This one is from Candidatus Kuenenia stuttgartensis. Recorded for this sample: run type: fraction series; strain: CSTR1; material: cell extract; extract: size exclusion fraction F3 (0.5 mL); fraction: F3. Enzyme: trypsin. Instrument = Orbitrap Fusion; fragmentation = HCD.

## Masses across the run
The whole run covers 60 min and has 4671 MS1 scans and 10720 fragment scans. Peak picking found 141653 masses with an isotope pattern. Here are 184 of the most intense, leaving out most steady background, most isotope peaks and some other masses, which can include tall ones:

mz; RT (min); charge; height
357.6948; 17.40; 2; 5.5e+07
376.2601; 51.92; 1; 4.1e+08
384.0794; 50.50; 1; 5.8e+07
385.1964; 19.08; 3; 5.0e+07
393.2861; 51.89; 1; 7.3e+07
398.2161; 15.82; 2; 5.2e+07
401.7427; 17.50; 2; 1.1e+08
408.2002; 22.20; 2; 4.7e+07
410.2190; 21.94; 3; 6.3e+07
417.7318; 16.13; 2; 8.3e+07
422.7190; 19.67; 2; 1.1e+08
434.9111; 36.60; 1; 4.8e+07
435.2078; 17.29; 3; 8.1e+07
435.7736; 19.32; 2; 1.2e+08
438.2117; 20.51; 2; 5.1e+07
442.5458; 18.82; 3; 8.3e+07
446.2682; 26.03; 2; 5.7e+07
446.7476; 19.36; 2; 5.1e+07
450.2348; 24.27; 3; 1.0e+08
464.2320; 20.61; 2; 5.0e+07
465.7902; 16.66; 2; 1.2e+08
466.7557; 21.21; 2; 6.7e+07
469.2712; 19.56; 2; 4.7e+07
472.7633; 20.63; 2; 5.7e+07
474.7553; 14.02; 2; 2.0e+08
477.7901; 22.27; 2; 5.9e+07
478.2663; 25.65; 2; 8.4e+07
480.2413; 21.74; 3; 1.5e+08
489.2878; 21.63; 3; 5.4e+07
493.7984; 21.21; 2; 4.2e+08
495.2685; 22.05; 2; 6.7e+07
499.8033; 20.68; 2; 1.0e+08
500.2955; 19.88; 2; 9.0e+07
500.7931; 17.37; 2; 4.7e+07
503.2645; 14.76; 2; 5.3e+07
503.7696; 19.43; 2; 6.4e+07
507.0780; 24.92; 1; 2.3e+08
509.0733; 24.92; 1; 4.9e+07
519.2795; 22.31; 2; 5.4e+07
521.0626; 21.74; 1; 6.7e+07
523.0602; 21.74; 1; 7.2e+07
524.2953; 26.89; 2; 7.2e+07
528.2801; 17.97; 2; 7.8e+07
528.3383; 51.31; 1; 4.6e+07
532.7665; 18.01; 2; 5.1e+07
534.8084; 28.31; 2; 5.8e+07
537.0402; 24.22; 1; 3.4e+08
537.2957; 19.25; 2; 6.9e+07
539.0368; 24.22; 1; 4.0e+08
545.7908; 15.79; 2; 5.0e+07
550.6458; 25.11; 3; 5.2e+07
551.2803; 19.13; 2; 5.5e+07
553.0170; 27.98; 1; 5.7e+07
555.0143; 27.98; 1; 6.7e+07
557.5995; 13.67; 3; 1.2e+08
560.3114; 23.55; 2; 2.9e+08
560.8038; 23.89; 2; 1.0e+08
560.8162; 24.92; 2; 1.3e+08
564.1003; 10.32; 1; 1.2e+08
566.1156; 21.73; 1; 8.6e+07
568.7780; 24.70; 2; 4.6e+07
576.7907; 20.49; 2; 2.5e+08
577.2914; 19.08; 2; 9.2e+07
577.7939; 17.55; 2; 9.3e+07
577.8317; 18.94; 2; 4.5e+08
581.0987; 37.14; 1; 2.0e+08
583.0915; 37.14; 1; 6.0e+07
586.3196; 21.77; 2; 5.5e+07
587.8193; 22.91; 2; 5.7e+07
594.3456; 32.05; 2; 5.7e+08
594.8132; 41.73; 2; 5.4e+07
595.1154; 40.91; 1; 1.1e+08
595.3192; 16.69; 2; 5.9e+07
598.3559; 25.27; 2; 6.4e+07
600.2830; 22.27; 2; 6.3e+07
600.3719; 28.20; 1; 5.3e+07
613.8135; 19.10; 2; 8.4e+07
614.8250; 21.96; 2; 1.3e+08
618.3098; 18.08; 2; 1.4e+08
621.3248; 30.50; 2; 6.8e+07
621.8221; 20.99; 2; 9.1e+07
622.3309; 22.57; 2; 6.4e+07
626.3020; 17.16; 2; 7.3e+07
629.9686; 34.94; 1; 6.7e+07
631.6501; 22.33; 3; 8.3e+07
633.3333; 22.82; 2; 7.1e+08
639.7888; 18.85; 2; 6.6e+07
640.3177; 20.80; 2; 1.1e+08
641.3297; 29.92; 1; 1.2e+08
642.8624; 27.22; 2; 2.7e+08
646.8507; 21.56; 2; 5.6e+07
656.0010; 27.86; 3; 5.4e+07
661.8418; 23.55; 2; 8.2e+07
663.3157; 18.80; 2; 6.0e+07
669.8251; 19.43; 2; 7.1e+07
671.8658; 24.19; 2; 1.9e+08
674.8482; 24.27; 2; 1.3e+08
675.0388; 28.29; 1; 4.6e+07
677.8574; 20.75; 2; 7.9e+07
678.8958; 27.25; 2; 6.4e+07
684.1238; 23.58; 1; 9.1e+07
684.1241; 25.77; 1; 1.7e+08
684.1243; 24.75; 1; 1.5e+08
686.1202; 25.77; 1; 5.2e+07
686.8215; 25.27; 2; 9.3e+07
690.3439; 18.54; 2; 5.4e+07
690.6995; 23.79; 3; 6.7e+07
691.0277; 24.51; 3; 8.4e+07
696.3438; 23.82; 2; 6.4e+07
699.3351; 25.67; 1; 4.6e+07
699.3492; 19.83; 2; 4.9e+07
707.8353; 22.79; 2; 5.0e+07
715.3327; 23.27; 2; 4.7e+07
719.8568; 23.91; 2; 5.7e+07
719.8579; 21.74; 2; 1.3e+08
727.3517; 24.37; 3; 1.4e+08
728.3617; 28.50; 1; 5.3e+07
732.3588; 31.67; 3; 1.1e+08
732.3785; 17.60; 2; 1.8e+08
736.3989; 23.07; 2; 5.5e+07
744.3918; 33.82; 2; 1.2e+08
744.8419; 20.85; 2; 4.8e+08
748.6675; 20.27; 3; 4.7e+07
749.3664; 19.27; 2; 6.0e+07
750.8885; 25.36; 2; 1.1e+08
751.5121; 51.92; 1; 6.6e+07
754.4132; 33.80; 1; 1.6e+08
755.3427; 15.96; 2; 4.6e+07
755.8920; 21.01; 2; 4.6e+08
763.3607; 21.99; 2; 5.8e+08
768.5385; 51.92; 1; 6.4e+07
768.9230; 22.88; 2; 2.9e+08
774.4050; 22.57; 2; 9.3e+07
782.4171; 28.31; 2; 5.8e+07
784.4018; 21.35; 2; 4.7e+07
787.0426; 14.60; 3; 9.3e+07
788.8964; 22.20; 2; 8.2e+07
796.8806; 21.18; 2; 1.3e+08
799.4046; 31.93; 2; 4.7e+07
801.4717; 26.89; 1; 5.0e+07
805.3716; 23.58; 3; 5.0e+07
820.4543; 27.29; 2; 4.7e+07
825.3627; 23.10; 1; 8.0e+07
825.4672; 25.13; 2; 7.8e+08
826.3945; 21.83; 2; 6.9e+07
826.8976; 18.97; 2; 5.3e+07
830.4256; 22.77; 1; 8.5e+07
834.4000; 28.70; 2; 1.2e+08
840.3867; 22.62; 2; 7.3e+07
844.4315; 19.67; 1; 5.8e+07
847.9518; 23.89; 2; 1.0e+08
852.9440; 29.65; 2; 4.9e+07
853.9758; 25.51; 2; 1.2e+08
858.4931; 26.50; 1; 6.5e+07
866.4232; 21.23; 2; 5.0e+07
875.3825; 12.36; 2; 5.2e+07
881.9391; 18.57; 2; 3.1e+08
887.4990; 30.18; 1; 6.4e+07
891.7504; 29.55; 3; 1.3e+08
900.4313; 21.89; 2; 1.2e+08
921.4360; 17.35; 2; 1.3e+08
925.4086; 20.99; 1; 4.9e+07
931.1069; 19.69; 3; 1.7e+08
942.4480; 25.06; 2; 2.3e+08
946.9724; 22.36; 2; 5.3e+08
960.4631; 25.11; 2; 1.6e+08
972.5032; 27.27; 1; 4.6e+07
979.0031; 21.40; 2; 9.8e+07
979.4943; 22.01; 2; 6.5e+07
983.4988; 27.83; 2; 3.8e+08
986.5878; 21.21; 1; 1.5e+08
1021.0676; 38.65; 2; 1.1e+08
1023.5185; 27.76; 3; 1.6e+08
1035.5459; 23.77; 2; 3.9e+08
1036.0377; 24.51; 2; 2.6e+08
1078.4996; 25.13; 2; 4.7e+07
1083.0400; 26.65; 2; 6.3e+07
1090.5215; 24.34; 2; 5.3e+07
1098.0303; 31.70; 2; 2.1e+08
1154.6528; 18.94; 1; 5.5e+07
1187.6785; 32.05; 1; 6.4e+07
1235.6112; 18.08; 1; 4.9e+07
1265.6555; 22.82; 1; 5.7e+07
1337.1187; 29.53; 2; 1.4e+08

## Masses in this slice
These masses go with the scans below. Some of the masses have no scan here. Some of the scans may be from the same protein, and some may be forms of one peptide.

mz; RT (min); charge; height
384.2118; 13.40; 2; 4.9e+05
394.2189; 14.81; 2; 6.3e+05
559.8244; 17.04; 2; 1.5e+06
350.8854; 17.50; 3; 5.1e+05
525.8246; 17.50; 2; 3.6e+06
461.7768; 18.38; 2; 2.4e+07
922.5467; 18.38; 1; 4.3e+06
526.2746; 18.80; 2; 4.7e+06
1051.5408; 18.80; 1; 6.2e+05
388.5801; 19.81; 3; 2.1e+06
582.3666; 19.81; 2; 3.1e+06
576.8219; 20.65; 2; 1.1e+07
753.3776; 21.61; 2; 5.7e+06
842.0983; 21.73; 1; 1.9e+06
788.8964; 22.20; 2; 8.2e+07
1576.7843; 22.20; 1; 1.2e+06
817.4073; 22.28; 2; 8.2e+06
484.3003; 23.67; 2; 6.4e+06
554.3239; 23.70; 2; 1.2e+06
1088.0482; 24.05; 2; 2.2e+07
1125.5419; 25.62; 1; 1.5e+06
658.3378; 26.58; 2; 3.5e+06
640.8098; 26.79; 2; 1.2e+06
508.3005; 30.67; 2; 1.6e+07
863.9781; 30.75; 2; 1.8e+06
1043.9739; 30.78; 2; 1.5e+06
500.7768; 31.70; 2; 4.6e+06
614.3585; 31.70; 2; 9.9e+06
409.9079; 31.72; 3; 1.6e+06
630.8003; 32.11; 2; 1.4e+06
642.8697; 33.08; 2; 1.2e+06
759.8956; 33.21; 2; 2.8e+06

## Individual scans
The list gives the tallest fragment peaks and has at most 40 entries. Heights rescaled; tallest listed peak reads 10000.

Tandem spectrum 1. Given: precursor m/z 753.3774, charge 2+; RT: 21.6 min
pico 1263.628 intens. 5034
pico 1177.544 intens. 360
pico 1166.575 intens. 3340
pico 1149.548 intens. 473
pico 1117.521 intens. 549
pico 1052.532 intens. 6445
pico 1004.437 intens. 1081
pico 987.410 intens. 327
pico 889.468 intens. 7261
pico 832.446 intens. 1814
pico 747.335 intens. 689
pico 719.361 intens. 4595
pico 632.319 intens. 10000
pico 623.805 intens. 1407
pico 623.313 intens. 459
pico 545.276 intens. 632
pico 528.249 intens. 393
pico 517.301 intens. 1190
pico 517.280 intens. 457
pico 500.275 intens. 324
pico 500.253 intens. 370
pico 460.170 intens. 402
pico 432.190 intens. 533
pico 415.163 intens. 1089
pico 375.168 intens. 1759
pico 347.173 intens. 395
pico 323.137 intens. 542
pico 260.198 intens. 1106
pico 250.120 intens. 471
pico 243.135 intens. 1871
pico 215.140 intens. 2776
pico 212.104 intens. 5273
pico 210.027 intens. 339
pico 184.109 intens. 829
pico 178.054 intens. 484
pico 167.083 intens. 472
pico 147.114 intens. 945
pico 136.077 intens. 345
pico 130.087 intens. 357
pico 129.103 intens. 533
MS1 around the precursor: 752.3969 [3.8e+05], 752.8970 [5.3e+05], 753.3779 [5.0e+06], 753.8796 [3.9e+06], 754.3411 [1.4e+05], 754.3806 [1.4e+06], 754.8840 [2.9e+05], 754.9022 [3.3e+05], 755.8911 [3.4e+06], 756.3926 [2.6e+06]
What each peak is:
y(1) +K	147.11
y(2) +I	260.20
y(4) +QE	517.30
y(6) +SD	719.36
y(7) +L	832.45
y(8) +G	889.47
y(9) +Y	1052.53
y(10) +N	1166.58
y(11) +P	1263.63
b(2) +IE	243.14
b(10)	1117.52
y(1)-H2O	129.10
y(1)-NH3	130.09
y(4)-NH3	500.28
y(10)-NH3	1149.55
y(11)-H2O 2+	623.31
y(11)-NH3 2+	623.81
a(2)	215.14
internal PN-CO	184.11
internal PN	212.10
internal PNY	375.17
internal PNYG	432.19
internal SDQE	460.17
internal PNYGL	545.28
Imm-Y	136.08
Proposed sequence: IEPNYGLSDQEIK
Reliability: 99%
Lower-ranked matches: nothing close

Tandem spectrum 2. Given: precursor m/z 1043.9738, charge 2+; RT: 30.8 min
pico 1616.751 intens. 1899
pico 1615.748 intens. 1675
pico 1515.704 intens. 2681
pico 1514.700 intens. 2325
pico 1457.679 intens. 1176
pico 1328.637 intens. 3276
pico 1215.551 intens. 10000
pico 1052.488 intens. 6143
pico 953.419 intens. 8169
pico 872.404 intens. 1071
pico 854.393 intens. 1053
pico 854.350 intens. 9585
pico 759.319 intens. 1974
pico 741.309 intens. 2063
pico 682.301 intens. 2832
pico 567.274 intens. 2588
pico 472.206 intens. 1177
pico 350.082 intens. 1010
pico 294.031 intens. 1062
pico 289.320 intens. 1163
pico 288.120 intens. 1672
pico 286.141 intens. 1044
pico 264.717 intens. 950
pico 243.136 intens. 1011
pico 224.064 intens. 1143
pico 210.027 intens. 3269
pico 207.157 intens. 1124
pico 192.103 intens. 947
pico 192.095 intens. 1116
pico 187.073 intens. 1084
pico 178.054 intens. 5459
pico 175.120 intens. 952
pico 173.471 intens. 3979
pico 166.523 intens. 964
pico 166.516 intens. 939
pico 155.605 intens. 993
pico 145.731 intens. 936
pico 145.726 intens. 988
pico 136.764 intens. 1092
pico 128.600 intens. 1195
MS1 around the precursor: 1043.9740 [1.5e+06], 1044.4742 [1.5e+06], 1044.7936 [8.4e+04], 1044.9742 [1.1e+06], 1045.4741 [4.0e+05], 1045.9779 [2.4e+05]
What each peak is:
y(1) +R	175.12
y(4) +NFM	567.27
y(5) +D	682.30
y(7) +GD	854.35
y(8) +V	953.42
y(9) +V	1052.49
y(10) +Y	1215.55
y(11) +I	1328.64
y(12) +E	1457.68
y(13) +G	1514.70
y(14) +T	1615.75
b(3) +DGL	286.14
b(5) +GE	472.21
b(8) +TGE	759.32
b(9) +I	872.40
b(8)-H2O	741.31
b(9)-H2O	854.39
internal GE	187.07
internal EI	243.14
internal GET	288.12
y(13) 13C	1515.70
y(14) 13C	1616.75
Proposed sequence: DGLGETGEIYVVGDDNFMR
Reliability: 99%
Lower-ranked matches: nothing close

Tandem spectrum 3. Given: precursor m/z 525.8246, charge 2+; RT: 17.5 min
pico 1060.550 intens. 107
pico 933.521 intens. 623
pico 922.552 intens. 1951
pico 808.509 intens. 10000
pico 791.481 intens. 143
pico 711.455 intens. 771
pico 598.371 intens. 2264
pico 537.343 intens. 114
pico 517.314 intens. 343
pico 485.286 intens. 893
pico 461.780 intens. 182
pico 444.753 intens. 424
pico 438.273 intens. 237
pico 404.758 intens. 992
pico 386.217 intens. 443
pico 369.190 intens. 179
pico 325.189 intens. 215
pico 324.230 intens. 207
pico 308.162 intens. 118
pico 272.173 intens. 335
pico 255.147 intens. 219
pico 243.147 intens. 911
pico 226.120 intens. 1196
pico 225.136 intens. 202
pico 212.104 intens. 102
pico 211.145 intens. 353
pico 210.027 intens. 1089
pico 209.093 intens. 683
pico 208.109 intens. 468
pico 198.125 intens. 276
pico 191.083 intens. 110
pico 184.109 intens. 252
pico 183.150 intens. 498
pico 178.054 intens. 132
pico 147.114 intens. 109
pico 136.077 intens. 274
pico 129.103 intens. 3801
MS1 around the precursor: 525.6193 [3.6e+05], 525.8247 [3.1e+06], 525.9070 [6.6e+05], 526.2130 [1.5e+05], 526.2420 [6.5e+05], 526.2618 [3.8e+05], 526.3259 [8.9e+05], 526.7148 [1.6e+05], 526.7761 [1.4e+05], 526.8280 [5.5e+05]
What each peak is:
y(2) +PR	272.17
y(3) +N	386.22
y(4) +V	485.29
y(5) +L	598.37
y(6) +I	711.46
y(7) +P	808.51
y(7) 2+	404.76
y(8) +N	922.55
y(8) 2+	461.78
b(2) +KN	243.15
y(2)-NH3	255.15
y(3)-NH3	369.19
y(7)-NH3	791.48
b(2)-H2O	225.14
b(2)-NH3	226.12
precursor-NH3 2+	517.31
internal PI-CO	183.15
internal NP-CO	184.11
internal PI	211.15
internal NP	212.10
internal PIL	324.23
internal NPI	325.19
internal NPIL	438.27
internal PILVN	537.34
Proposed sequence: KNPILVNPR
Reliability: 99%
Lower-ranked matches: nothing close

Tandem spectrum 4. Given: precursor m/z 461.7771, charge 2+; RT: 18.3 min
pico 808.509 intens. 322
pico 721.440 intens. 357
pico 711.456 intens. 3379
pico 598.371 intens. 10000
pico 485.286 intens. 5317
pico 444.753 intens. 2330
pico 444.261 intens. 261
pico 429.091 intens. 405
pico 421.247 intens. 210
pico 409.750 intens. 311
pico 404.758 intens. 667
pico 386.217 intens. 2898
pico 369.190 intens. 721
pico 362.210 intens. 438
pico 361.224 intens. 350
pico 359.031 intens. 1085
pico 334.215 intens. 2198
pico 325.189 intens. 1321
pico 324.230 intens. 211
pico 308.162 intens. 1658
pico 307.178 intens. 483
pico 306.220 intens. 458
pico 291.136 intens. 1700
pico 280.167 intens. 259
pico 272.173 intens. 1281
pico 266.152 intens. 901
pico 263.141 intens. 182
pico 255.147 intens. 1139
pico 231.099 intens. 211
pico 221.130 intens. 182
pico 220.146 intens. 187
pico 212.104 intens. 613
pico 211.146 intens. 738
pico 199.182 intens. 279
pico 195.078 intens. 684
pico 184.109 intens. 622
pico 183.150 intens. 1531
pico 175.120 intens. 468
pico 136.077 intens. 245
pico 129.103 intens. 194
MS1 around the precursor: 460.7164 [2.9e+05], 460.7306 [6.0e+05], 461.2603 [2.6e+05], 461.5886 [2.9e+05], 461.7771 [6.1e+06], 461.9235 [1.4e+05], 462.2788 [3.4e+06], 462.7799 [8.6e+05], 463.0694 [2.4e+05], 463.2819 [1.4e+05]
Compared with scan 3, this peptide measures about 128.10 Da lighter. Shared peaks include scan 3's y(2), y(3), y(4), y(5), y(6), y(7) and y(7) 2+.
What each peak is:
y(1) +R	175.12
y(2) +P	272.17
y(3) +N	386.22
y(4) +V	485.29
y(5) +L	598.37
y(6) +I	711.46
y(7) +P	808.51
y(7) 2+	404.76
b(2) +NP	212.10
b(3) +I	325.19
y(2)-NH3	255.15
y(3)-NH3	369.19
b(2)-NH3	195.08
b(3)-H2O	307.18
b(3)-NH3	308.16
b(4)-NH3	421.25
a(2)	184.11
internal PI-CO	183.15
internal PI	211.15
internal PIL	324.23
Proposed sequence: NPILVNPR
Reliability: 99%
Lower-ranked matches: nothing close

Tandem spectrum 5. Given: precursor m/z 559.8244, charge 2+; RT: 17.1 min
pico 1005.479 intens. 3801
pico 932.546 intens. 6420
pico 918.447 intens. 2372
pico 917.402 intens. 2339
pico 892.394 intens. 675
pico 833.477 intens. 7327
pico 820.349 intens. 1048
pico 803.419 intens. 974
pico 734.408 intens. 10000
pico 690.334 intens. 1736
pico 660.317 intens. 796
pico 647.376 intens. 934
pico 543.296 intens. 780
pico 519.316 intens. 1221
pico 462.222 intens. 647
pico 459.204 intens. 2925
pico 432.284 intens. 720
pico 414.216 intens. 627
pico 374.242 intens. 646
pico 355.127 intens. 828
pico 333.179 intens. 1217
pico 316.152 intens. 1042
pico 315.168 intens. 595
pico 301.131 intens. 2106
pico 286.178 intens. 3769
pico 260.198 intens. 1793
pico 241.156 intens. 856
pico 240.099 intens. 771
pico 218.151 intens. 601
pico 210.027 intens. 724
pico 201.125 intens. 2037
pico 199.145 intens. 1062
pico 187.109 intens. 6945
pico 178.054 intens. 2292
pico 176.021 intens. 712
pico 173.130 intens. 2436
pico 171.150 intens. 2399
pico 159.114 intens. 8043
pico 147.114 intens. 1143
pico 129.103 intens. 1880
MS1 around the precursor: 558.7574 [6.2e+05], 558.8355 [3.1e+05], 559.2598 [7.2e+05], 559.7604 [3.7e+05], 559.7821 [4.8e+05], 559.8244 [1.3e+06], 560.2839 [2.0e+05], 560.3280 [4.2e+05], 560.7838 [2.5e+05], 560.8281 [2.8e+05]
What each peak is:
y(1) +K	147.11
y(2) +A	218.15
y(4) +TL	432.28
y(5) +S	519.32
y(6) +Q	647.38
y(7) +S	734.41
y(8) +V	833.48
y(9) +V	932.55
b(2) +SV	187.11
b(3) +V	286.18
y(1)-H2O	129.10
y(2)-NH3	201.13
a(2)	159.11
internal VV-CO	171.15
internal VV	199.15
internal VSQ	315.17
Proposed sequence: SVVVSQSTLAK
Reliability: 99%
Lower-ranked matches: nothing close

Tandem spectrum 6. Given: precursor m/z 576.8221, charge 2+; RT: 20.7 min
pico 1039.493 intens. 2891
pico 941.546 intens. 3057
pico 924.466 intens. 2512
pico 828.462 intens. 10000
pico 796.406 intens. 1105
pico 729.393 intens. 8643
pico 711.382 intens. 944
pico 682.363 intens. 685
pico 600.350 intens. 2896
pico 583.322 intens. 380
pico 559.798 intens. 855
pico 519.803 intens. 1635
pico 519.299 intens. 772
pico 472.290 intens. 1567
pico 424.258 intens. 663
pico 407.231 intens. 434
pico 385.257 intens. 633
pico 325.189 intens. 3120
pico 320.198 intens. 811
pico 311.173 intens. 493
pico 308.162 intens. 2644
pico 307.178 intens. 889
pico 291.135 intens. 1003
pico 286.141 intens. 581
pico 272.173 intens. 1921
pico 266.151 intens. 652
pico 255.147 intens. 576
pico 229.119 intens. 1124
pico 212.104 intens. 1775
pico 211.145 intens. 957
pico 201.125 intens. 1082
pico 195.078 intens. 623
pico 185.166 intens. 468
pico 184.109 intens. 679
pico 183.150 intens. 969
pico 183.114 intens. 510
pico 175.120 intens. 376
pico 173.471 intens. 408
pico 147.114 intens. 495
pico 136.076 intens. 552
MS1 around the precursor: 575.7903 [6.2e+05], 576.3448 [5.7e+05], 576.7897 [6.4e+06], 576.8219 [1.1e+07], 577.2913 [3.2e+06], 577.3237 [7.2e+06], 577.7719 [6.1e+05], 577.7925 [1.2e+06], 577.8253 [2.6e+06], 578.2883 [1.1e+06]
What each peak is:
y(1) +R	175.12
y(2) +P	272.17
y(3) +L	385.26
y(4) +S	472.29
y(5) +Q	600.35
y(6) +E	729.39
y(7) +V	828.46
y(8) +L	941.55
y(9) 2+ +P	519.80
b(2) +NP	212.10
b(3) +L	325.19
b(4) +V	424.26
y(2)-NH3	255.15
y(5)-NH3	583.32
y(6)-H2O	711.38
b(2)-NH3	195.08
b(3)-H2O	307.18
b(3)-NH3	308.16
b(4)-NH3	407.23
a(2)	184.11
internal SL-H2O	183.11
internal PL-CO	183.15
internal SL	201.13
internal PL	211.15
internal VE	229.12
Proposed sequence: NPLVEQSLPR
Reliability: 99%
Lower-ranked matches: nothing close

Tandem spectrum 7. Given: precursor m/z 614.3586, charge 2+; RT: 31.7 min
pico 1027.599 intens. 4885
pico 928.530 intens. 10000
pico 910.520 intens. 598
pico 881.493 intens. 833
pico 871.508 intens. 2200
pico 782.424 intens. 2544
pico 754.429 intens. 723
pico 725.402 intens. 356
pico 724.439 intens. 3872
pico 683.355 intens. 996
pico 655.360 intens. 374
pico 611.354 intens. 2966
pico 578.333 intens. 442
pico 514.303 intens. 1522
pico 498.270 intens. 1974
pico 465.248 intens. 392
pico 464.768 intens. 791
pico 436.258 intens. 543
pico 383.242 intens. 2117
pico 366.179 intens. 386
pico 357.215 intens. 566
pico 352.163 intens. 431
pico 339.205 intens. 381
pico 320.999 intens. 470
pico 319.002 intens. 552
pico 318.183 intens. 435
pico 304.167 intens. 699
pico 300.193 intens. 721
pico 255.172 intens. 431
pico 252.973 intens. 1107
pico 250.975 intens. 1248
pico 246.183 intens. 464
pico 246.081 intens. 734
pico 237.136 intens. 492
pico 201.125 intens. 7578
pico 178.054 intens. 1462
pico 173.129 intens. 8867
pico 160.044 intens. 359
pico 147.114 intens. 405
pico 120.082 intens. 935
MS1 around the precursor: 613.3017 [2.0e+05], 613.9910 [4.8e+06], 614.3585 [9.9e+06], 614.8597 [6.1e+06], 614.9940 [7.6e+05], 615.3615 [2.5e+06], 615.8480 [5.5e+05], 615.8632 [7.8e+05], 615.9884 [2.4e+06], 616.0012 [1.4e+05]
What each peak is:
y(1) +K	147.11
y(2) +V	246.18
y(3) +H	383.24
y(4) +D	498.27
y(5) +I	611.35
y(6) +L	724.44
y(7) +F	871.51
y(7) 2+	436.26
y(8) +G	928.53
y(8) 2+	464.77
y(9) +V	1027.60
y(9) 2+	514.30
b(2) +SL	201.13
b(3) +V	300.19
b(4) +G	357.22
y(8)-H2O	910.52
b(4)-H2O	339.21
a(2)	173.13
internal HV	237.14
internal VGF	304.17
internal GFL	318.18
internal DHV	352.16
internal IDH	366.18
internal IDHV	465.25
Imm-F	120.08
Proposed sequence: SLVGFLIDHVK
Reliability: 99%
Lower-ranked matches: nothing close

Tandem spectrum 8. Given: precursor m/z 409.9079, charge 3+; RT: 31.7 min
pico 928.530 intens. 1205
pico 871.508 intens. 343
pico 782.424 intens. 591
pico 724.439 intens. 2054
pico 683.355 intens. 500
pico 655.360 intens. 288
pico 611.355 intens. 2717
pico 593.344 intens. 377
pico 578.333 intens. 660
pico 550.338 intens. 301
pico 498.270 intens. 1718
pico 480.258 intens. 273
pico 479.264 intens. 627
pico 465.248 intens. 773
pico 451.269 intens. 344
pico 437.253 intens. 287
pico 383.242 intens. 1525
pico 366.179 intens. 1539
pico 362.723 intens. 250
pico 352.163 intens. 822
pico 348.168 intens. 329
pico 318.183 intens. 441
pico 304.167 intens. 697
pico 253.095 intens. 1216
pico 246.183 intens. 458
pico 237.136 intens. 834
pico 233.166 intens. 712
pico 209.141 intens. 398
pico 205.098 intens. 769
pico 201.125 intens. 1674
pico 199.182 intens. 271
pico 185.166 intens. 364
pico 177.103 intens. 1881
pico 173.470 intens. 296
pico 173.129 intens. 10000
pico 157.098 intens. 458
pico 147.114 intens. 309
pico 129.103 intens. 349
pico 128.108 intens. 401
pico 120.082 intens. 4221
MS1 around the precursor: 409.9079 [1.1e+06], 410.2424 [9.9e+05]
Same neutral mass as scan 7, at another charge and at about the same time. Shared peaks include scan 7's y(1), y(2), y(3), y(4), y(5), y(6), y(7) and y(8).
What each peak is:
y(1) +K	147.11
y(2) +V	246.18
y(3) +H	383.24
y(4) +D	498.27
y(5) +I	611.36
y(6) +L	724.44
y(6) 2+	362.72
y(7) +F	871.51
y(8) +G	928.53
b(2) +SL	201.13
y(1)-H2O	129.10
y(4)-H2O	480.26
y(5)-H2O	593.34
a(2)	173.13
internal VG	157.10
internal GF-CO	177.10
internal GF	205.10
internal HV-CO	209.14
internal HV	237.14
internal DH	253.10
internal VGF	304.17
internal GFL	318.18
internal DHV	352.16
internal IDH	366.18
internal IDHV	465.25
internal LIDH	479.26
Imm-F	120.08
Proposed sequence: SLVGFLIDHVK
Reliability: 99%
Lower-ranked matches: nothing close

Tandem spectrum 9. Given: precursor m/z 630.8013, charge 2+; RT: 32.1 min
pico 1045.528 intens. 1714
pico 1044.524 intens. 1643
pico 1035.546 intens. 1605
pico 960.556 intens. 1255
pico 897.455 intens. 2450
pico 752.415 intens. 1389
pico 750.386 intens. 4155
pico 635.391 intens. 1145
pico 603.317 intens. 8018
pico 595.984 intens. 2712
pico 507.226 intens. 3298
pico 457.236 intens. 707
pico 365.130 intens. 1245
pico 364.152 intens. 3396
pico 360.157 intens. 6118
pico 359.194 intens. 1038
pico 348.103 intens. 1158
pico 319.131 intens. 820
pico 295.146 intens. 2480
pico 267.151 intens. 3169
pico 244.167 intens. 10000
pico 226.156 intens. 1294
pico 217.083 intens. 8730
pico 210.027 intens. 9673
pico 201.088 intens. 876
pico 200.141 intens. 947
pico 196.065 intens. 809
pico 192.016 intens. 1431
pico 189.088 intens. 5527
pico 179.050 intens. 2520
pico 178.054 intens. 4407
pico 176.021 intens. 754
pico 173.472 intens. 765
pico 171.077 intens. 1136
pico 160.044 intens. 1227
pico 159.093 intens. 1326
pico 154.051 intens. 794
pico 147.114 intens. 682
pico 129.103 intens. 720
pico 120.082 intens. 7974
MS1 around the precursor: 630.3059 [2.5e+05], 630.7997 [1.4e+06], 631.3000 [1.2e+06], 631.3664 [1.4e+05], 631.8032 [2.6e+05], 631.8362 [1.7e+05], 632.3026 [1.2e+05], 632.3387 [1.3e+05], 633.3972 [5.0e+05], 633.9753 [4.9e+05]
What each peak is:
y(1) +K	147.11
y(2) +P	244.17
y(3) +D	359.19
y(5) +PF	603.32
y(6) +F	750.39
y(7) +F	897.46
y(8) +F	1044.52
b(2) +SE	217.08
b(3) +F	364.15
y(1)-H2O	129.10
y(2)-H2O	226.16
a(2)	189.09
internal FF-CO	267.15
internal FF	295.15
internal PFD	360.16
internal FPFD	507.23
Imm-F	120.08
y(8) 13C	1045.53
Proposed sequence: SEFFFPFDPK
Reliability: 99%
Lower-ranked matches: nothing close

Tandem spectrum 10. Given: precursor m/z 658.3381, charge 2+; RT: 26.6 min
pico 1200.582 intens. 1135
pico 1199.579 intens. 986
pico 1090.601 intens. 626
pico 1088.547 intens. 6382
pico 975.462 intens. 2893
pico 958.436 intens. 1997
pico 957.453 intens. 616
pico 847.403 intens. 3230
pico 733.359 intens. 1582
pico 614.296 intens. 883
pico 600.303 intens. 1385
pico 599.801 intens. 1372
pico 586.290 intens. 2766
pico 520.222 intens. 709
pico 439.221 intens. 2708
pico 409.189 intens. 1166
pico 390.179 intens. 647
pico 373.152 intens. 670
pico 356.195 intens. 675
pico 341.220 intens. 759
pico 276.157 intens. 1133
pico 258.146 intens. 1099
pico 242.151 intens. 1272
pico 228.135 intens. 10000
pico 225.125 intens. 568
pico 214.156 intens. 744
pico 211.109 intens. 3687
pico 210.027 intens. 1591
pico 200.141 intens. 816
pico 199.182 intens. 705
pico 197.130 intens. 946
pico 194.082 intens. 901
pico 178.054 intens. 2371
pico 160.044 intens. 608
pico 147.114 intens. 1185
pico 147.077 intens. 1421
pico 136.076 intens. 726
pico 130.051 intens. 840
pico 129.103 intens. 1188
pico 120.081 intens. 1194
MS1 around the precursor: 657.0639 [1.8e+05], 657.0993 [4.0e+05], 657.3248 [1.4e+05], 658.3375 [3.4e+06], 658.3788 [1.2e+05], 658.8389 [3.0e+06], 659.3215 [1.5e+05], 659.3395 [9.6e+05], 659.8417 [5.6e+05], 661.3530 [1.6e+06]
What each peak is:
y(1) +K	147.11
y(2) +E	276.16
y(3) +Y	439.22
y(4) +F	586.29
y(5) +F	733.36
y(6) +N	847.40
y(7) +Q	975.46
y(8) +I	1088.55
b(2) +VQ	228.14
b(3) +I	341.22
y(1)-H2O	129.10
y(2)-H2O	258.15
y(7)-H2O	957.45
y(7)-NH3	958.44
y(9)-NH3	1199.58
y(9)-H2O 2+	599.80
b(2)-NH3	211.11
a(2)	200.14
internal QI-CO	214.16
internal QI	242.15
internal IQN	356.20
internal QNF	390.18
internal NFF	409.19
Imm-F	120.08
Imm-Y	136.08
y(9)-H2O 2+ 13C	600.30
y(9)-NH3 13C	1200.58
Proposed sequence: VQIQNFFYEK
Reliability: 99%
Lower-ranked matches: nothing close

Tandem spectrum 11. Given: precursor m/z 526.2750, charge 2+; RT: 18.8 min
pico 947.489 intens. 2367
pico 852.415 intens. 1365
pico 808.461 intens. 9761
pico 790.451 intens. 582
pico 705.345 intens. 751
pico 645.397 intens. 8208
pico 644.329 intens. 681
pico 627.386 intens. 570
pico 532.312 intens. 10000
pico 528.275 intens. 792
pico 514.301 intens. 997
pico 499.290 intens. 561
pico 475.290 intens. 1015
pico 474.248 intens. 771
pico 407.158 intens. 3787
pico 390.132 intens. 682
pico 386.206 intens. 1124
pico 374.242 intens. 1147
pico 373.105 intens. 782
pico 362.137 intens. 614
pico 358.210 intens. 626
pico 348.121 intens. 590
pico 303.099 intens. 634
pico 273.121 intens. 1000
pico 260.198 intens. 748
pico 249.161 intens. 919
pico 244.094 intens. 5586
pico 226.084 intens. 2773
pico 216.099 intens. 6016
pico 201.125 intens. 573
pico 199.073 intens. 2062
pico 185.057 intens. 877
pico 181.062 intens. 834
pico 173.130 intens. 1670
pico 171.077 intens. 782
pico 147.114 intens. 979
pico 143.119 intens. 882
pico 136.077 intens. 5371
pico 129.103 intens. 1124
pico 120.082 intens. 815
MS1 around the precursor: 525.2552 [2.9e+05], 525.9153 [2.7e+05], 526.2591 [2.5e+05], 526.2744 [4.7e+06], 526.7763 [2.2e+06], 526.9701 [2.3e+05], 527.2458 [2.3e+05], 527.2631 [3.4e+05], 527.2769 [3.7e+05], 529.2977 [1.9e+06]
What each peak is:
y(1) +K	147.11
y(2) +L	260.20
y(3) +N	374.24
y(4) +T	475.29
y(5) +G	532.31
y(6) +L	645.40
y(7) +Y	808.46
b(2) +NE	244.09
b(3) +Y	407.16
y(1)-H2O	129.10
y(5)-H2O	514.30
y(6)-H2O	627.39
y(7)-H2O	790.45
b(2)-H2O	226.08
b(3)-NH3	390.13
a(2)	216.10
internal GTN	273.12
internal LGTN	386.21
Imm-Y	136.08
Proposed sequence: NEYLGTNLK
Reliability: 99%
Lower-ranked matches: nothing close

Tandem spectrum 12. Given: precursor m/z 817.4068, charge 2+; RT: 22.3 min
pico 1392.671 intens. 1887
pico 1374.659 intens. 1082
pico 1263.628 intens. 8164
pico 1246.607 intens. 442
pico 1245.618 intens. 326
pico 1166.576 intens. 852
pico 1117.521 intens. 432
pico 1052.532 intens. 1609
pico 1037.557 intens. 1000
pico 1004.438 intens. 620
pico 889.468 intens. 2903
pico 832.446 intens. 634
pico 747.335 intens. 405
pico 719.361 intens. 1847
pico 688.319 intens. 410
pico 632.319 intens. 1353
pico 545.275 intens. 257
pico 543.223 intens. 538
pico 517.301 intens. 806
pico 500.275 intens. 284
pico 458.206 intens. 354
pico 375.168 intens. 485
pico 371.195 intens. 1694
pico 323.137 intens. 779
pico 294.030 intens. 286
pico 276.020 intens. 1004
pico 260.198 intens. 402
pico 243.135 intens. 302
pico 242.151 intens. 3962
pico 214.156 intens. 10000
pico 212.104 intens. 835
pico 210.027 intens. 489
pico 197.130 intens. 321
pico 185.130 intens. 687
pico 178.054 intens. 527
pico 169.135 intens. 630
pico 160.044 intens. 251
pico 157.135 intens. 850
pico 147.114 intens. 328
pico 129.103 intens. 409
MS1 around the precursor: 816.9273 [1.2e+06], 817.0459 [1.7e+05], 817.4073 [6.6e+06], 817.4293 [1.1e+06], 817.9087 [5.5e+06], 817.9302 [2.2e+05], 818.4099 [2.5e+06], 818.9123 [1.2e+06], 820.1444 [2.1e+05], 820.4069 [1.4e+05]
Relative to scan 1, the neutral mass is about 128.06 Da heavier. The peaks in common include that scan's y(2), y(4), y(6), y(7), y(8), y(9), y(10) and y(11). Shifted by that mass: that scan's b(2) to 371.20 (b(3) here).
What each peak is:
y(1) +K	147.11
y(2) +I	260.20
y(4) +QE	517.30
y(6) +SD	719.36
y(7) +L	832.45
y(8) +G	889.47
y(9) +Y	1052.53
y(10) +N	1166.58
y(11) +P	1263.63
y(12) +E	1392.67
b(2) +(cam)-AI	242.15
b(3) +E	371.20
b(10)	1117.52
y(1)-H2O	129.10
y(4)-NH3	500.28
y(11)-H2O	1245.62
y(11)-NH3	1246.61
y(12)-H2O	1374.66
a(2)	214.16
internal PN	212.10
internal IE	243.14
internal PNY	375.17
internal PNYGL	545.28
Proposed sequence: (cam)-AIEPNYGLSDQEIK
Reliability: 70%
Lower-ranked matches: nothing close

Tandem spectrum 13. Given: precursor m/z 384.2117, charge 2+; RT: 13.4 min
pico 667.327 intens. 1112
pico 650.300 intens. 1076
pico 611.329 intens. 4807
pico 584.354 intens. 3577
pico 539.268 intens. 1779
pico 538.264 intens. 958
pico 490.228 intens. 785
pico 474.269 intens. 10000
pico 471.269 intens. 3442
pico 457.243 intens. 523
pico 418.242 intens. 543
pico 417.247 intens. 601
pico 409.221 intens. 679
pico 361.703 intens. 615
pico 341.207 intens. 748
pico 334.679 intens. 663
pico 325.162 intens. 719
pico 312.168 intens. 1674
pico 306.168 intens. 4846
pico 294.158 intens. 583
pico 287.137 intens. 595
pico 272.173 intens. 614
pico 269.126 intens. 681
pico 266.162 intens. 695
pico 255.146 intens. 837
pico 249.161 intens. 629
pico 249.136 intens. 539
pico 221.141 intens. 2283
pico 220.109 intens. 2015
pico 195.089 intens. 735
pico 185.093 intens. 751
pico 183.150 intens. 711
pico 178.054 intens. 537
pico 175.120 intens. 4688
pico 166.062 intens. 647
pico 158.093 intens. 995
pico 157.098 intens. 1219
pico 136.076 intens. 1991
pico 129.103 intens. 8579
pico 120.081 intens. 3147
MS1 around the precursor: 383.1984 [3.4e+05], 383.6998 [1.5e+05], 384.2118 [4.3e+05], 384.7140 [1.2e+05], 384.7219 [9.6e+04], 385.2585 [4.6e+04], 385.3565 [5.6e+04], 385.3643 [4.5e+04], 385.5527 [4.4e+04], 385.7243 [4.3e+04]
What each peak is: none made
Proposed sequence: unidentified

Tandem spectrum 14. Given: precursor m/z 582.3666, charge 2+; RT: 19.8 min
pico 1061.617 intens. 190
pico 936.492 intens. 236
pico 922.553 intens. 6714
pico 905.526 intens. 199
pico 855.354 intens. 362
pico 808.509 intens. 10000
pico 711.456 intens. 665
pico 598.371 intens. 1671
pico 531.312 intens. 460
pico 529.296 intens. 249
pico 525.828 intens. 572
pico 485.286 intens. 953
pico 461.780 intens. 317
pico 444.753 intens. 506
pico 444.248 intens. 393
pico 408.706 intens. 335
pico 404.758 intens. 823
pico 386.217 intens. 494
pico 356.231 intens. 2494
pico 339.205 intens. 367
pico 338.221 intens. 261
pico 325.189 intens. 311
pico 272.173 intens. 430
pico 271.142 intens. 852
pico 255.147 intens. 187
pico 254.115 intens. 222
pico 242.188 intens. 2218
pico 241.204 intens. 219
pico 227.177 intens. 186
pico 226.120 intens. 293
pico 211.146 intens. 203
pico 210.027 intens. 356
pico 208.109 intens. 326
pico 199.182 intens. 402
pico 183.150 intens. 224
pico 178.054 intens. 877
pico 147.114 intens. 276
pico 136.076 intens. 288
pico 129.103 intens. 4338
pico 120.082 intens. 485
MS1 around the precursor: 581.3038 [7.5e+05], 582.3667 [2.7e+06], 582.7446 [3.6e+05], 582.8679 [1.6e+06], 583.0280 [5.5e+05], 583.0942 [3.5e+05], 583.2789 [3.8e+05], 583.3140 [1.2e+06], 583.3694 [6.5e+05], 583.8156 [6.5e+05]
Compared with scan 3, this peptide measures about 113.08 Da heavier. The peaks in common include scan 3's y(3), y(4), y(5), y(6), y(7), y(7) 2+, y(8) and y(8) 2+. Shifted by that mass: scan 3's b(2) to 356.23 (b(3) here).
What each peak is:
y(2) +PR	272.17
y(3) +N	386.22
y(4) +V	485.29
y(5) +L	598.37
y(6) +I	711.46
y(7) +P	808.51
y(7) 2+	404.76
y(8) +N	922.55
y(8) 2+	461.78
y(9) 2+ +K	525.83
b(2) +LK	242.19
b(3) +N	356.23
y(2)-NH3	255.15
y(8)-NH3	905.53
b(3)-H2O	338.22
b(3)-NH3	339.21
internal PI-CO	183.15
internal IL-CO	199.18
internal PI	211.15
internal IL	227.18
internal NPI	325.19
Proposed sequence: LKNPILVNPR
Reliability: 99%
Lower-ranked matches: nothing close

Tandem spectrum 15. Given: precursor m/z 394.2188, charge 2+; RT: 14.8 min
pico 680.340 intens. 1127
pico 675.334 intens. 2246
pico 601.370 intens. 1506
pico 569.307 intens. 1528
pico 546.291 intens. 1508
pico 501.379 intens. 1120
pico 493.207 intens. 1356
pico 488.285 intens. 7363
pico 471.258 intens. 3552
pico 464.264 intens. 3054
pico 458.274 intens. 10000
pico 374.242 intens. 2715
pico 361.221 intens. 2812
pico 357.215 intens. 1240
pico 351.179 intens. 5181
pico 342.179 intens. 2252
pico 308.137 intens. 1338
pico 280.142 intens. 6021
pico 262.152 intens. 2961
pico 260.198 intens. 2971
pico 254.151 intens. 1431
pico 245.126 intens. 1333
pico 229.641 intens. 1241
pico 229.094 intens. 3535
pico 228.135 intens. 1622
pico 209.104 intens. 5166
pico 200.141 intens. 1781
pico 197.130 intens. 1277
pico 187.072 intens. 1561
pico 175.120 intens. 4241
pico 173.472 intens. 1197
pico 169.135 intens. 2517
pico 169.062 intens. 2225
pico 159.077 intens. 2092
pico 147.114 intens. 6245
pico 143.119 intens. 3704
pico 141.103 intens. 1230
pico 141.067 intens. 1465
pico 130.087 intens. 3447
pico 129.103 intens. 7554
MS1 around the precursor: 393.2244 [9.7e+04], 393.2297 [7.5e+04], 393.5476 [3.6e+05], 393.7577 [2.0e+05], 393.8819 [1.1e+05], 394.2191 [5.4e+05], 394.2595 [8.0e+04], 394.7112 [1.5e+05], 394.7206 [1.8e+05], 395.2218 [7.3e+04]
What each peak is:
y(1) +K	147.11
y(2) +I	260.20
y(3) +N	374.24
y(4) +N	488.29
y(5) +L	601.37
b(2) +EG	187.07
y(1)-H2O	129.10
y(1)-NH3	130.09
y(3)-NH3	357.22
y(4)-NH3	471.26
b(2)-H2O	169.06
a(2)	159.08
internal LNN	342.18
Proposed sequence: EGLNNIK
Reliability: 99%
Lower-ranked matches: nothing close

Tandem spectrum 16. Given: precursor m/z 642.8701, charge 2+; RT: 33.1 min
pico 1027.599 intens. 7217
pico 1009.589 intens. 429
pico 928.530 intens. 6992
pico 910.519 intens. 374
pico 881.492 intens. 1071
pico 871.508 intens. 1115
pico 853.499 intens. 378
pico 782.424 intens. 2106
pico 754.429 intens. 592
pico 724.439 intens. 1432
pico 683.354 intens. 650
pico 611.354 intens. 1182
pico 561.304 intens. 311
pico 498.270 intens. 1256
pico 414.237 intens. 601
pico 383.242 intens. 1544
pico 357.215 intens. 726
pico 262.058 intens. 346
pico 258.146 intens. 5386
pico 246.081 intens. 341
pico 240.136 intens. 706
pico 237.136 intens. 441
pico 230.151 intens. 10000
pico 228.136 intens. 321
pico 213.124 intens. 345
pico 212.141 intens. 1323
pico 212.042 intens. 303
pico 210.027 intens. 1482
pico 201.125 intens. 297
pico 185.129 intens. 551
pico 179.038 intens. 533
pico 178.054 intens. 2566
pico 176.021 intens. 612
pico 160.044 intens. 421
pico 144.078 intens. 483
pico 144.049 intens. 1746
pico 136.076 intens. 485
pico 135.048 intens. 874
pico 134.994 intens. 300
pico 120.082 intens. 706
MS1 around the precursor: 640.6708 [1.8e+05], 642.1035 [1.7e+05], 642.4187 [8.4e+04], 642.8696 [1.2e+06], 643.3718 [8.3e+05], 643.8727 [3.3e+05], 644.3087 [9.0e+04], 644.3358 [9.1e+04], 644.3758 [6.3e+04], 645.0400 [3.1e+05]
Relative to scan 7, this peptide measures about 57.02 Da heavier. Recurring here: scan 7's y(3), y(4), y(5), y(6), y(7), y(8) and y(9). Shifted by that mass: scan 7's b(2) to 258.15, b(3) to 357.22, b(4) to 414.24.
What each peak is:
y(3) +HVK	383.24
y(4) +D	498.27
y(5) +I	611.35
y(6) +L	724.44
y(7) +F	871.51
y(8) +G	928.53
y(9) +V	1027.60
b(2) +(cam)-SL	258.15
b(3) +V	357.22
b(4) +G	414.24
b(5) +F	561.30
y(7)-H2O	853.50
y(8)-H2O	910.52
y(9)-H2O	1009.59
b(2)-H2O	240.14
a(2)	230.15
internal HV	237.14
Imm-F	120.08
Proposed sequence: (cam)-SLVGFLIDHVK
Reliability: 65%
Lower-ranked matches: nothing close

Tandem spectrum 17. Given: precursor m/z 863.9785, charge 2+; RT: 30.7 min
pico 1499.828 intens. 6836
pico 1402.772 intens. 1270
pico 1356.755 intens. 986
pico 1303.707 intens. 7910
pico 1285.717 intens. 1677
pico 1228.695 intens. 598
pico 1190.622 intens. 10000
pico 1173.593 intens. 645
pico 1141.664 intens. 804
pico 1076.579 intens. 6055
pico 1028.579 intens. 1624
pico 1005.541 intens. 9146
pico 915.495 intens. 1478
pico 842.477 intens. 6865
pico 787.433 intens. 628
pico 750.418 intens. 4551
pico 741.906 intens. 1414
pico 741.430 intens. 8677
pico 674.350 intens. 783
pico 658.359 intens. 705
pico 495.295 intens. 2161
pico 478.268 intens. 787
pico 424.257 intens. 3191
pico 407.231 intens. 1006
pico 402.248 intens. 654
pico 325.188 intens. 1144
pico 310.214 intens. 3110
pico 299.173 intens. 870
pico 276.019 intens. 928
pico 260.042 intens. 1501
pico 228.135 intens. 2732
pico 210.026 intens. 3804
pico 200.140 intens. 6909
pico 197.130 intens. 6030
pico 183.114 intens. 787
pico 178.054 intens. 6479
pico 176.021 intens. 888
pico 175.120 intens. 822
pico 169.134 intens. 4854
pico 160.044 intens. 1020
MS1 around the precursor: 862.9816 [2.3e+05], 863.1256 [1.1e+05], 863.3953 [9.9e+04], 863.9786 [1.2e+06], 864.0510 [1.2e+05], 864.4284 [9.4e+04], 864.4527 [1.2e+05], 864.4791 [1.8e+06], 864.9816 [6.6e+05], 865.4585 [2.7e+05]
What each peak is:
y(1) +R	175.12
y(3) +NL	402.25
y(6) +PLE	741.43
y(7) +T	842.48
y(8) +Y	1005.54
y(9) +A	1076.58
y(10) +N	1190.62
y(11) +L	1303.71
y(12) +V	1402.77
y(13) +P	1499.83
y(13) 2+	750.42
b(2) +NI	228.14
b(3) +P	325.19
b(4) +V	424.26
y(10)-NH3	1173.59
y(13)-NH3 2+	741.91
b(4)-NH3	407.23
a(2)	200.14
internal PV-CO	169.13
internal PV	197.13
internal LNA	299.17
internal IPV	310.21
internal PVLNA	495.30
internal PVLNAY	658.36
Proposed sequence: NIPVLNAYTPLENLR
Reliability: 99%
Lower-ranked matches: nothing close

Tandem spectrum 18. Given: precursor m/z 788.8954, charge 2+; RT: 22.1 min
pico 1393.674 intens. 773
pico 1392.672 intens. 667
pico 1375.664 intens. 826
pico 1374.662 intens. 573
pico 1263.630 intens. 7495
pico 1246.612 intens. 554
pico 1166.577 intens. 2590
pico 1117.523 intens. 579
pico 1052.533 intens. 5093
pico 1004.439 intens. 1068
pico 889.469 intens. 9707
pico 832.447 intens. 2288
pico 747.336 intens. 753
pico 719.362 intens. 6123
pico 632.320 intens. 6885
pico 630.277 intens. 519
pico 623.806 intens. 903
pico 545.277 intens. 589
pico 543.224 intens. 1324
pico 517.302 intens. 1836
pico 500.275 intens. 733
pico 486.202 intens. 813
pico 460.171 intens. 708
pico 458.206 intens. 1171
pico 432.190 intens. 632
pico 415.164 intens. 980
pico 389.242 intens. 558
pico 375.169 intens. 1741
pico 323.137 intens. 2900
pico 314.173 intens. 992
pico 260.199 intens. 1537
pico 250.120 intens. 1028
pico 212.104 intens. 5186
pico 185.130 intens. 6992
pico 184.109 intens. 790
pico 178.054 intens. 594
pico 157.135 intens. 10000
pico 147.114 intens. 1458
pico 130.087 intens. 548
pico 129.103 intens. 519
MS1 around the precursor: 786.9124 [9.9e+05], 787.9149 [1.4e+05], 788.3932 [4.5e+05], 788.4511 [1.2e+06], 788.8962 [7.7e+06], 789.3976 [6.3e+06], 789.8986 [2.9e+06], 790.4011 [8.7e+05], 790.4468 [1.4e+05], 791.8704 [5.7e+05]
Compared with scan 1, the neutral mass is about 71.04 Da heavier. Recurring here: scan 1's y(2), y(4), y(6), y(7), y(8), y(9), y(10) and y(11). Shifted by that mass: that scan's b(2) to 314.17 (b(3) here).
What each peak is:
y(1) +K	147.11
y(2) +I	260.20
y(3) +E	389.24
y(4) +Q	517.30
y(6) +SD	719.36
y(7) +L	832.45
y(8) +G	889.47
y(9) +Y	1052.53
y(10) +N	1166.58
y(11) +P	1263.63
y(12) +E	1392.67
b(2) +AI	185.13
b(3) +E	314.17
y(1)-H2O	129.10
y(1)-NH3	130.09
y(4)-NH3	500.28
y(11)-NH3	1246.61
y(11)-NH3 2+	623.81
y(12)-H2O	1374.66
a(2)	157.14
internal PN-CO	184.11
internal PN	212.10
internal PNY	375.17
internal PNYG	432.19
internal SDQE	460.17
internal PNYGL	545.28
y(12)-H2O 13C	1375.66
y(12) 13C	1393.67
Proposed sequence: AIEPNYGLSDQEIK
Reliability: 99%
Lower-ranked matches: nothing close

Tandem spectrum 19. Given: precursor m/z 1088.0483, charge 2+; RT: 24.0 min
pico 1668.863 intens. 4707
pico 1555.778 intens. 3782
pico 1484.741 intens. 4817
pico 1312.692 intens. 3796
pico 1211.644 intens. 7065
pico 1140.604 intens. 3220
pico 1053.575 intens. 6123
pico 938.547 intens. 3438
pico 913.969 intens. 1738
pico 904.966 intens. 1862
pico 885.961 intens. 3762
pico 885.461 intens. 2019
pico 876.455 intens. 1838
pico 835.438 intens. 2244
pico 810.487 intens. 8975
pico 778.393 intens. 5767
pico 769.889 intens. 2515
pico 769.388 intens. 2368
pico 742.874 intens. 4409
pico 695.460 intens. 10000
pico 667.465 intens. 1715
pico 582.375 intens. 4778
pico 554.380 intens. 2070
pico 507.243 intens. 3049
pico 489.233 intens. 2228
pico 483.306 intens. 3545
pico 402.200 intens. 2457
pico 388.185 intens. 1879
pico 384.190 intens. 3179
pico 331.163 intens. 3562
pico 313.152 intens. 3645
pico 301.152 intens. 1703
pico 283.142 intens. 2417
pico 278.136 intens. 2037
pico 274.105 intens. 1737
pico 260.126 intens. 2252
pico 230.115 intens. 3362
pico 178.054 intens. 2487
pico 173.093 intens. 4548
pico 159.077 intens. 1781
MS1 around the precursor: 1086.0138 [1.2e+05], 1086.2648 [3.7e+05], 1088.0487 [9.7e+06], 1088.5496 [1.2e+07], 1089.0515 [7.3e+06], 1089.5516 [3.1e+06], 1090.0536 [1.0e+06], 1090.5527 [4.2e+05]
What each peak is: none made
Proposed sequence: no confident match

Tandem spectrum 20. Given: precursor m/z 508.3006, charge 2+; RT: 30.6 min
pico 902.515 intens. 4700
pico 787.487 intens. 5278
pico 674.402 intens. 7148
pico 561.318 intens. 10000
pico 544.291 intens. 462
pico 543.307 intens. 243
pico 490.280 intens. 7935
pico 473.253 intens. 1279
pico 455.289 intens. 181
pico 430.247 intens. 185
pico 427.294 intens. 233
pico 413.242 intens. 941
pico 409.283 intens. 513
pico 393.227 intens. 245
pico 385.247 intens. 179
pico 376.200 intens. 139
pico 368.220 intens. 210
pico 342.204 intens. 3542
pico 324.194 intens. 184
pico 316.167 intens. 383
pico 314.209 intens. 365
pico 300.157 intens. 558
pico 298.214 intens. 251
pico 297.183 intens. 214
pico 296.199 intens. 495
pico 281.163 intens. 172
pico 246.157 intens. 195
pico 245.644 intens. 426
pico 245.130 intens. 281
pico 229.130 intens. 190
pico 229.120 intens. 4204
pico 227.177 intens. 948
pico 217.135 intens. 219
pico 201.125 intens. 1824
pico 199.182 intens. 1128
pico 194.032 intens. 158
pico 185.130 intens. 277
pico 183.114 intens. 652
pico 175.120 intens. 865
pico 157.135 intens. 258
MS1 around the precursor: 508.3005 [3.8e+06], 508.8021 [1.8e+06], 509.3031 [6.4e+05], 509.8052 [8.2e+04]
What each peak is: none made
Proposed sequence: unidentified

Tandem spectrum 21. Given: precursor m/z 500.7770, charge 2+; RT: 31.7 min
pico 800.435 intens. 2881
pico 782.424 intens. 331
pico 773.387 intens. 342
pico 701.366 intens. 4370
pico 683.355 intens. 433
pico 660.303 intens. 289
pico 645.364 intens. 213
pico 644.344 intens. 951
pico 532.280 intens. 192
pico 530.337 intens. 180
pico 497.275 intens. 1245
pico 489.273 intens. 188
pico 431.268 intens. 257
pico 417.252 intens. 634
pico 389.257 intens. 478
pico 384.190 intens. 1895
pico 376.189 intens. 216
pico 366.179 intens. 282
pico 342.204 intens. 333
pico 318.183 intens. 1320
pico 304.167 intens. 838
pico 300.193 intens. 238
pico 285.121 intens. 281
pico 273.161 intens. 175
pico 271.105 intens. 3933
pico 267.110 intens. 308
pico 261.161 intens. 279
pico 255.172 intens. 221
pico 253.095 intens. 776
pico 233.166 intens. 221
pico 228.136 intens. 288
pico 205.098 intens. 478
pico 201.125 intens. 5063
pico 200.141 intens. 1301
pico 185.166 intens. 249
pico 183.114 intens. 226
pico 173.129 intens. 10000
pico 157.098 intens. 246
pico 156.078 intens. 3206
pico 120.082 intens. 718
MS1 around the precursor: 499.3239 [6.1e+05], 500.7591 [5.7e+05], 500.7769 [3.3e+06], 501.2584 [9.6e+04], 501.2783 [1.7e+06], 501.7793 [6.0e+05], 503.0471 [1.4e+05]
Compared with scan 8, this peptide measures about 227.16 Da lighter. The two peak together, so the shorter may have broken off the longer in the ion source. Shared peaks include scan 8's b(2). Shifted by that mass: scan 8's y(3) to 156.08 (y(1) here), y(4) to 271.11 (y(2) here), y(5) to 384.19 (y(3) here), y(6) to 497.28 (y(4) here), y(7) to 644.34 (y(5) here).
What each peak is:
y(1) +H	156.08
y(2) +D	271.11
y(3) +I	384.19
y(4) +L	497.28
y(5) +F	644.34
y(6) +G	701.37
y(7) +V	800.44
b(2) +SL	201.13
b(3) +V	300.19
y(2)-H2O	253.10
y(3)-H2O	366.18
y(6)-H2O	683.36
y(7)-H2O	782.42
b(2)-H2O	183.11
a(2)	173.13
internal VG	157.10
internal GF	205.10
internal FL-CO	233.17
internal FL	261.16
internal VGF	304.17
internal GFL	318.18
internal LID	342.20
internal LVGF	417.25
internal GFLI	431.27
internal FLID	489.27
Imm-F	120.08
Proposed sequence: SLVGFLIDH
Reliability: 99%
Lower-ranked matches: nothing close

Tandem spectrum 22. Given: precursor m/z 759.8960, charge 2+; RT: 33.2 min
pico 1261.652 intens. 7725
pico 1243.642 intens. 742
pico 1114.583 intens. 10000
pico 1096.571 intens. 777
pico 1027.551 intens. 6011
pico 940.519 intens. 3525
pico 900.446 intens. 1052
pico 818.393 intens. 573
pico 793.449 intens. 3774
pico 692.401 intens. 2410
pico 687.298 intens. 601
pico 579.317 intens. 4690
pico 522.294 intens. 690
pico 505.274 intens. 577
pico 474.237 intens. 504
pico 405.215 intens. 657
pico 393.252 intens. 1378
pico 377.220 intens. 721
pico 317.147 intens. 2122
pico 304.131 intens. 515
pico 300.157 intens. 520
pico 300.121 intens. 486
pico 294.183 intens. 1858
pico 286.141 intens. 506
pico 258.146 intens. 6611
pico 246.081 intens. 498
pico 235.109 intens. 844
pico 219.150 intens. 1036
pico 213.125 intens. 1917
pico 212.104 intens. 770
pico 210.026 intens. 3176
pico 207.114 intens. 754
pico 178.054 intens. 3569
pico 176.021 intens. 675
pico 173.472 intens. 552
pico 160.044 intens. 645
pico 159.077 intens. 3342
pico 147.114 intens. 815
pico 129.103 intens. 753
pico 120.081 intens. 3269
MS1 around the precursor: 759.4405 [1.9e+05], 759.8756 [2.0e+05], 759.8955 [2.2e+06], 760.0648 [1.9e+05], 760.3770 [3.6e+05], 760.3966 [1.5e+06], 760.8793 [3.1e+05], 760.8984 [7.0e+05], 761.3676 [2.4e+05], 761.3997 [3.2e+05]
What each peak is:
y(1) +K	147.11
y(2) +F	294.18
y(3) +V	393.25
y(4) +E	522.29
y(5) +G	579.32
y(6) +I	692.40
y(7) +T	793.45
y(8) +F	940.52
y(9) +S	1027.55
y(10) +S	1114.58
y(11) +F	1261.65
b(2) +TG	159.08
b(3) +V	258.15
b(4) +F	405.22
y(1)-H2O	129.10
y(4)-NH3	505.27
y(10)-H2O	1096.57
y(11)-H2O	1243.64
b(5)-H2O	474.24
a(4)	377.22
internal FS-CO	207.11
internal FS	235.11
internal GEV	286.14
internal IGE	300.16
Imm-F	120.08
Proposed sequence: TGVFSSFTIGEVFK
Reliability: 99%
Lower-ranked matches: nothing close

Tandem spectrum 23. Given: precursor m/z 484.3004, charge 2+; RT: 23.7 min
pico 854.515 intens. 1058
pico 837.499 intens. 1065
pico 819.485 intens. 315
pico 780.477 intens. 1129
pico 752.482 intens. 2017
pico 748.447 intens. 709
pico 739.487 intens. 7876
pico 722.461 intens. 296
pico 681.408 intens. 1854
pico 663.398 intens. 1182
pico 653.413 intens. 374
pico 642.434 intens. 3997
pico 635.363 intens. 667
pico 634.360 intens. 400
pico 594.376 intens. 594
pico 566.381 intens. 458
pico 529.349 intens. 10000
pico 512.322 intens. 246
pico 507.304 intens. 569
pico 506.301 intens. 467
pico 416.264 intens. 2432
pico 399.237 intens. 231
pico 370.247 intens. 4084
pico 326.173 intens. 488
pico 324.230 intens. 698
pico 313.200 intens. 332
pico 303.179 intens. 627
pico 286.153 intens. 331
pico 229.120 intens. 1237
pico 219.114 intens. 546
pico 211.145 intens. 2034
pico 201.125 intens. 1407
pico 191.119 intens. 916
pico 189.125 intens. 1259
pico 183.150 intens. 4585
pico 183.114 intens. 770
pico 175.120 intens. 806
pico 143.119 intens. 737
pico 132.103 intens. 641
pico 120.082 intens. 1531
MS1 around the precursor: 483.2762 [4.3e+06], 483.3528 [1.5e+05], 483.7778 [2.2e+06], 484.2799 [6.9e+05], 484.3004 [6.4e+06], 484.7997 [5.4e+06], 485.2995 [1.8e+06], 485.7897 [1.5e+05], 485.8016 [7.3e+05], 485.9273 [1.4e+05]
What each peak is:
y(1) +R	175.12
y(2) +Q	303.18
y(3) +L	416.26
y(4) +L	529.35
y(5) +I	642.43
y(6) +P	739.49
y(6) 2+	370.25
y(7) +D	854.52
b(2) +ID	229.12
b(3) +P	326.17
y(2)-NH3	286.15
y(3)-NH3	399.24
y(4)-NH3	512.32
y(6)-NH3	722.46
a(2)	201.13
internal PI-CO	183.15
internal PI	211.15
internal PIL	324.23
Proposed sequence: IDPILLQR
Reliability: 99%
Lower-ranked matches: nothing close

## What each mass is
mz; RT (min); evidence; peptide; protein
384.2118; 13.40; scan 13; no label; -
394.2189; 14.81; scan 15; EGLNNIK; Putative methyl-accepting chemotaxis protein (A0A6G7GWM3)
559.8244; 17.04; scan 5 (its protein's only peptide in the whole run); SVVVSQSTLAK; rncS (rests on one peptide)
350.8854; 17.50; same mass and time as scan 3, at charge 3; KNPILVNPR; Putative (Tetraheme) protein (A0A6G7GL72)
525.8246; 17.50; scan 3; KNPILVNPR; Putative (Tetraheme) protein (A0A6G7GL72)
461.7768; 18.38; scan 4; NPILVNPR; Putative (Tetraheme) protein (A0A6G7GL72)
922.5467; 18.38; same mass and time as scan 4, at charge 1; NPILVNPR; Putative (Tetraheme) protein (A0A6G7GL72)
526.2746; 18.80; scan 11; NEYLGTNLK; Putative methyl-accepting chemotaxis protein (A0A6G7GWM3)
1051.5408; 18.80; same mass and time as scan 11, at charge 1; NEYLGTNLK; Putative methyl-accepting chemotaxis protein (A0A6G7GWM3)
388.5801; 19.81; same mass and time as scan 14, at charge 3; LKNPILVNPR; Putative (Tetraheme) protein (A0A6G7GL72)
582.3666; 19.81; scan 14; LKNPILVNPR; Putative (Tetraheme) protein (A0A6G7GL72)
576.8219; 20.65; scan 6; NPLVEQSLPR; Putative methyl-accepting chemotaxis protein (A0A6G7GWM3)
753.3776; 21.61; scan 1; IEPNYGLSDQEIK; Putative (Tetraheme) protein (A0A6G7GL72)
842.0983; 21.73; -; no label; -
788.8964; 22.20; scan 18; AIEPNYGLSDQEIK; Putative (Tetraheme) protein (A0A6G7GL72)
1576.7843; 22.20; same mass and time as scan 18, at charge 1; AIEPNYGLSDQEIK; Putative (Tetraheme) protein (A0A6G7GL72)
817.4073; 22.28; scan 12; (cam)-AIEPNYGLSDQEIK (uncertain); Putative (Tetraheme) protein (A0A6G7GL72), if the peptide is right
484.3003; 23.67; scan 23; IDPILLQR; Putative methyl-accepting chemotaxis protein (A0A6G7GWM3)
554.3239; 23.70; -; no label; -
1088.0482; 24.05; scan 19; no label; -
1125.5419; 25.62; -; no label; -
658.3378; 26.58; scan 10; VQIQNFFYEK; Putative methyl-accepting chemotaxis protein (A0A6G7GWM3)
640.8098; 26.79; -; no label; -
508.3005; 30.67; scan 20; no label; -
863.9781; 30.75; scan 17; NIPVLNAYTPLENLR; Putative methyl-accepting chemotaxis protein (A0A6G7GWM3)
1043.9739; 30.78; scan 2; DGLGETGEIYVVGDDNFMR; Putative methyl-accepting chemotaxis protein (A0A6G7GWM3)
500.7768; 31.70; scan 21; SLVGFLIDH; Putative (Tetraheme) protein (A0A6G7GL72)
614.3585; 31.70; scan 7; SLVGFLIDHVK; Putative (Tetraheme) protein (A0A6G7GL72)
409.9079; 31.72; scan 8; SLVGFLIDHVK; Putative (Tetraheme) protein (A0A6G7GL72)
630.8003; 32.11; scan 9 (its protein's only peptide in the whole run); SEFFFPFDPK; Putative (Monoheme) protein (A0A6G7GLE7) (rests on one peptide)
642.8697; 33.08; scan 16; (cam)-SLVGFLIDHVK (uncertain); Putative (Tetraheme) protein (A0A6G7GL72), if the peptide is right
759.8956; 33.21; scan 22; TGVFSSFTIGEVFK; Putative methyl-accepting chemotaxis protein (A0A6G7GWM3)

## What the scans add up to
- Scans 1, 3, 4, 7, 8, 14, 18 and 21: 7 peptides of Putative (Tetraheme) protein (KsCSTR_07920, A0A6G7GL72, Kuenenia stuttgartiensis). These scans cover residues 461-495 of its 500 residues. Scans 12 and 16 may belong here too.
- Scans 2, 6, 10, 11, 15, 17, 22 and 23: 8 peptides of Putative methyl-accepting chemotaxis protein (KsCSTR_43730, A0A6G7GWM3, Kuenenia stuttgartiensis). These scans cover residues 48-57, 67-76, 130-159, 200-226 and 265-279 of its 336 residues.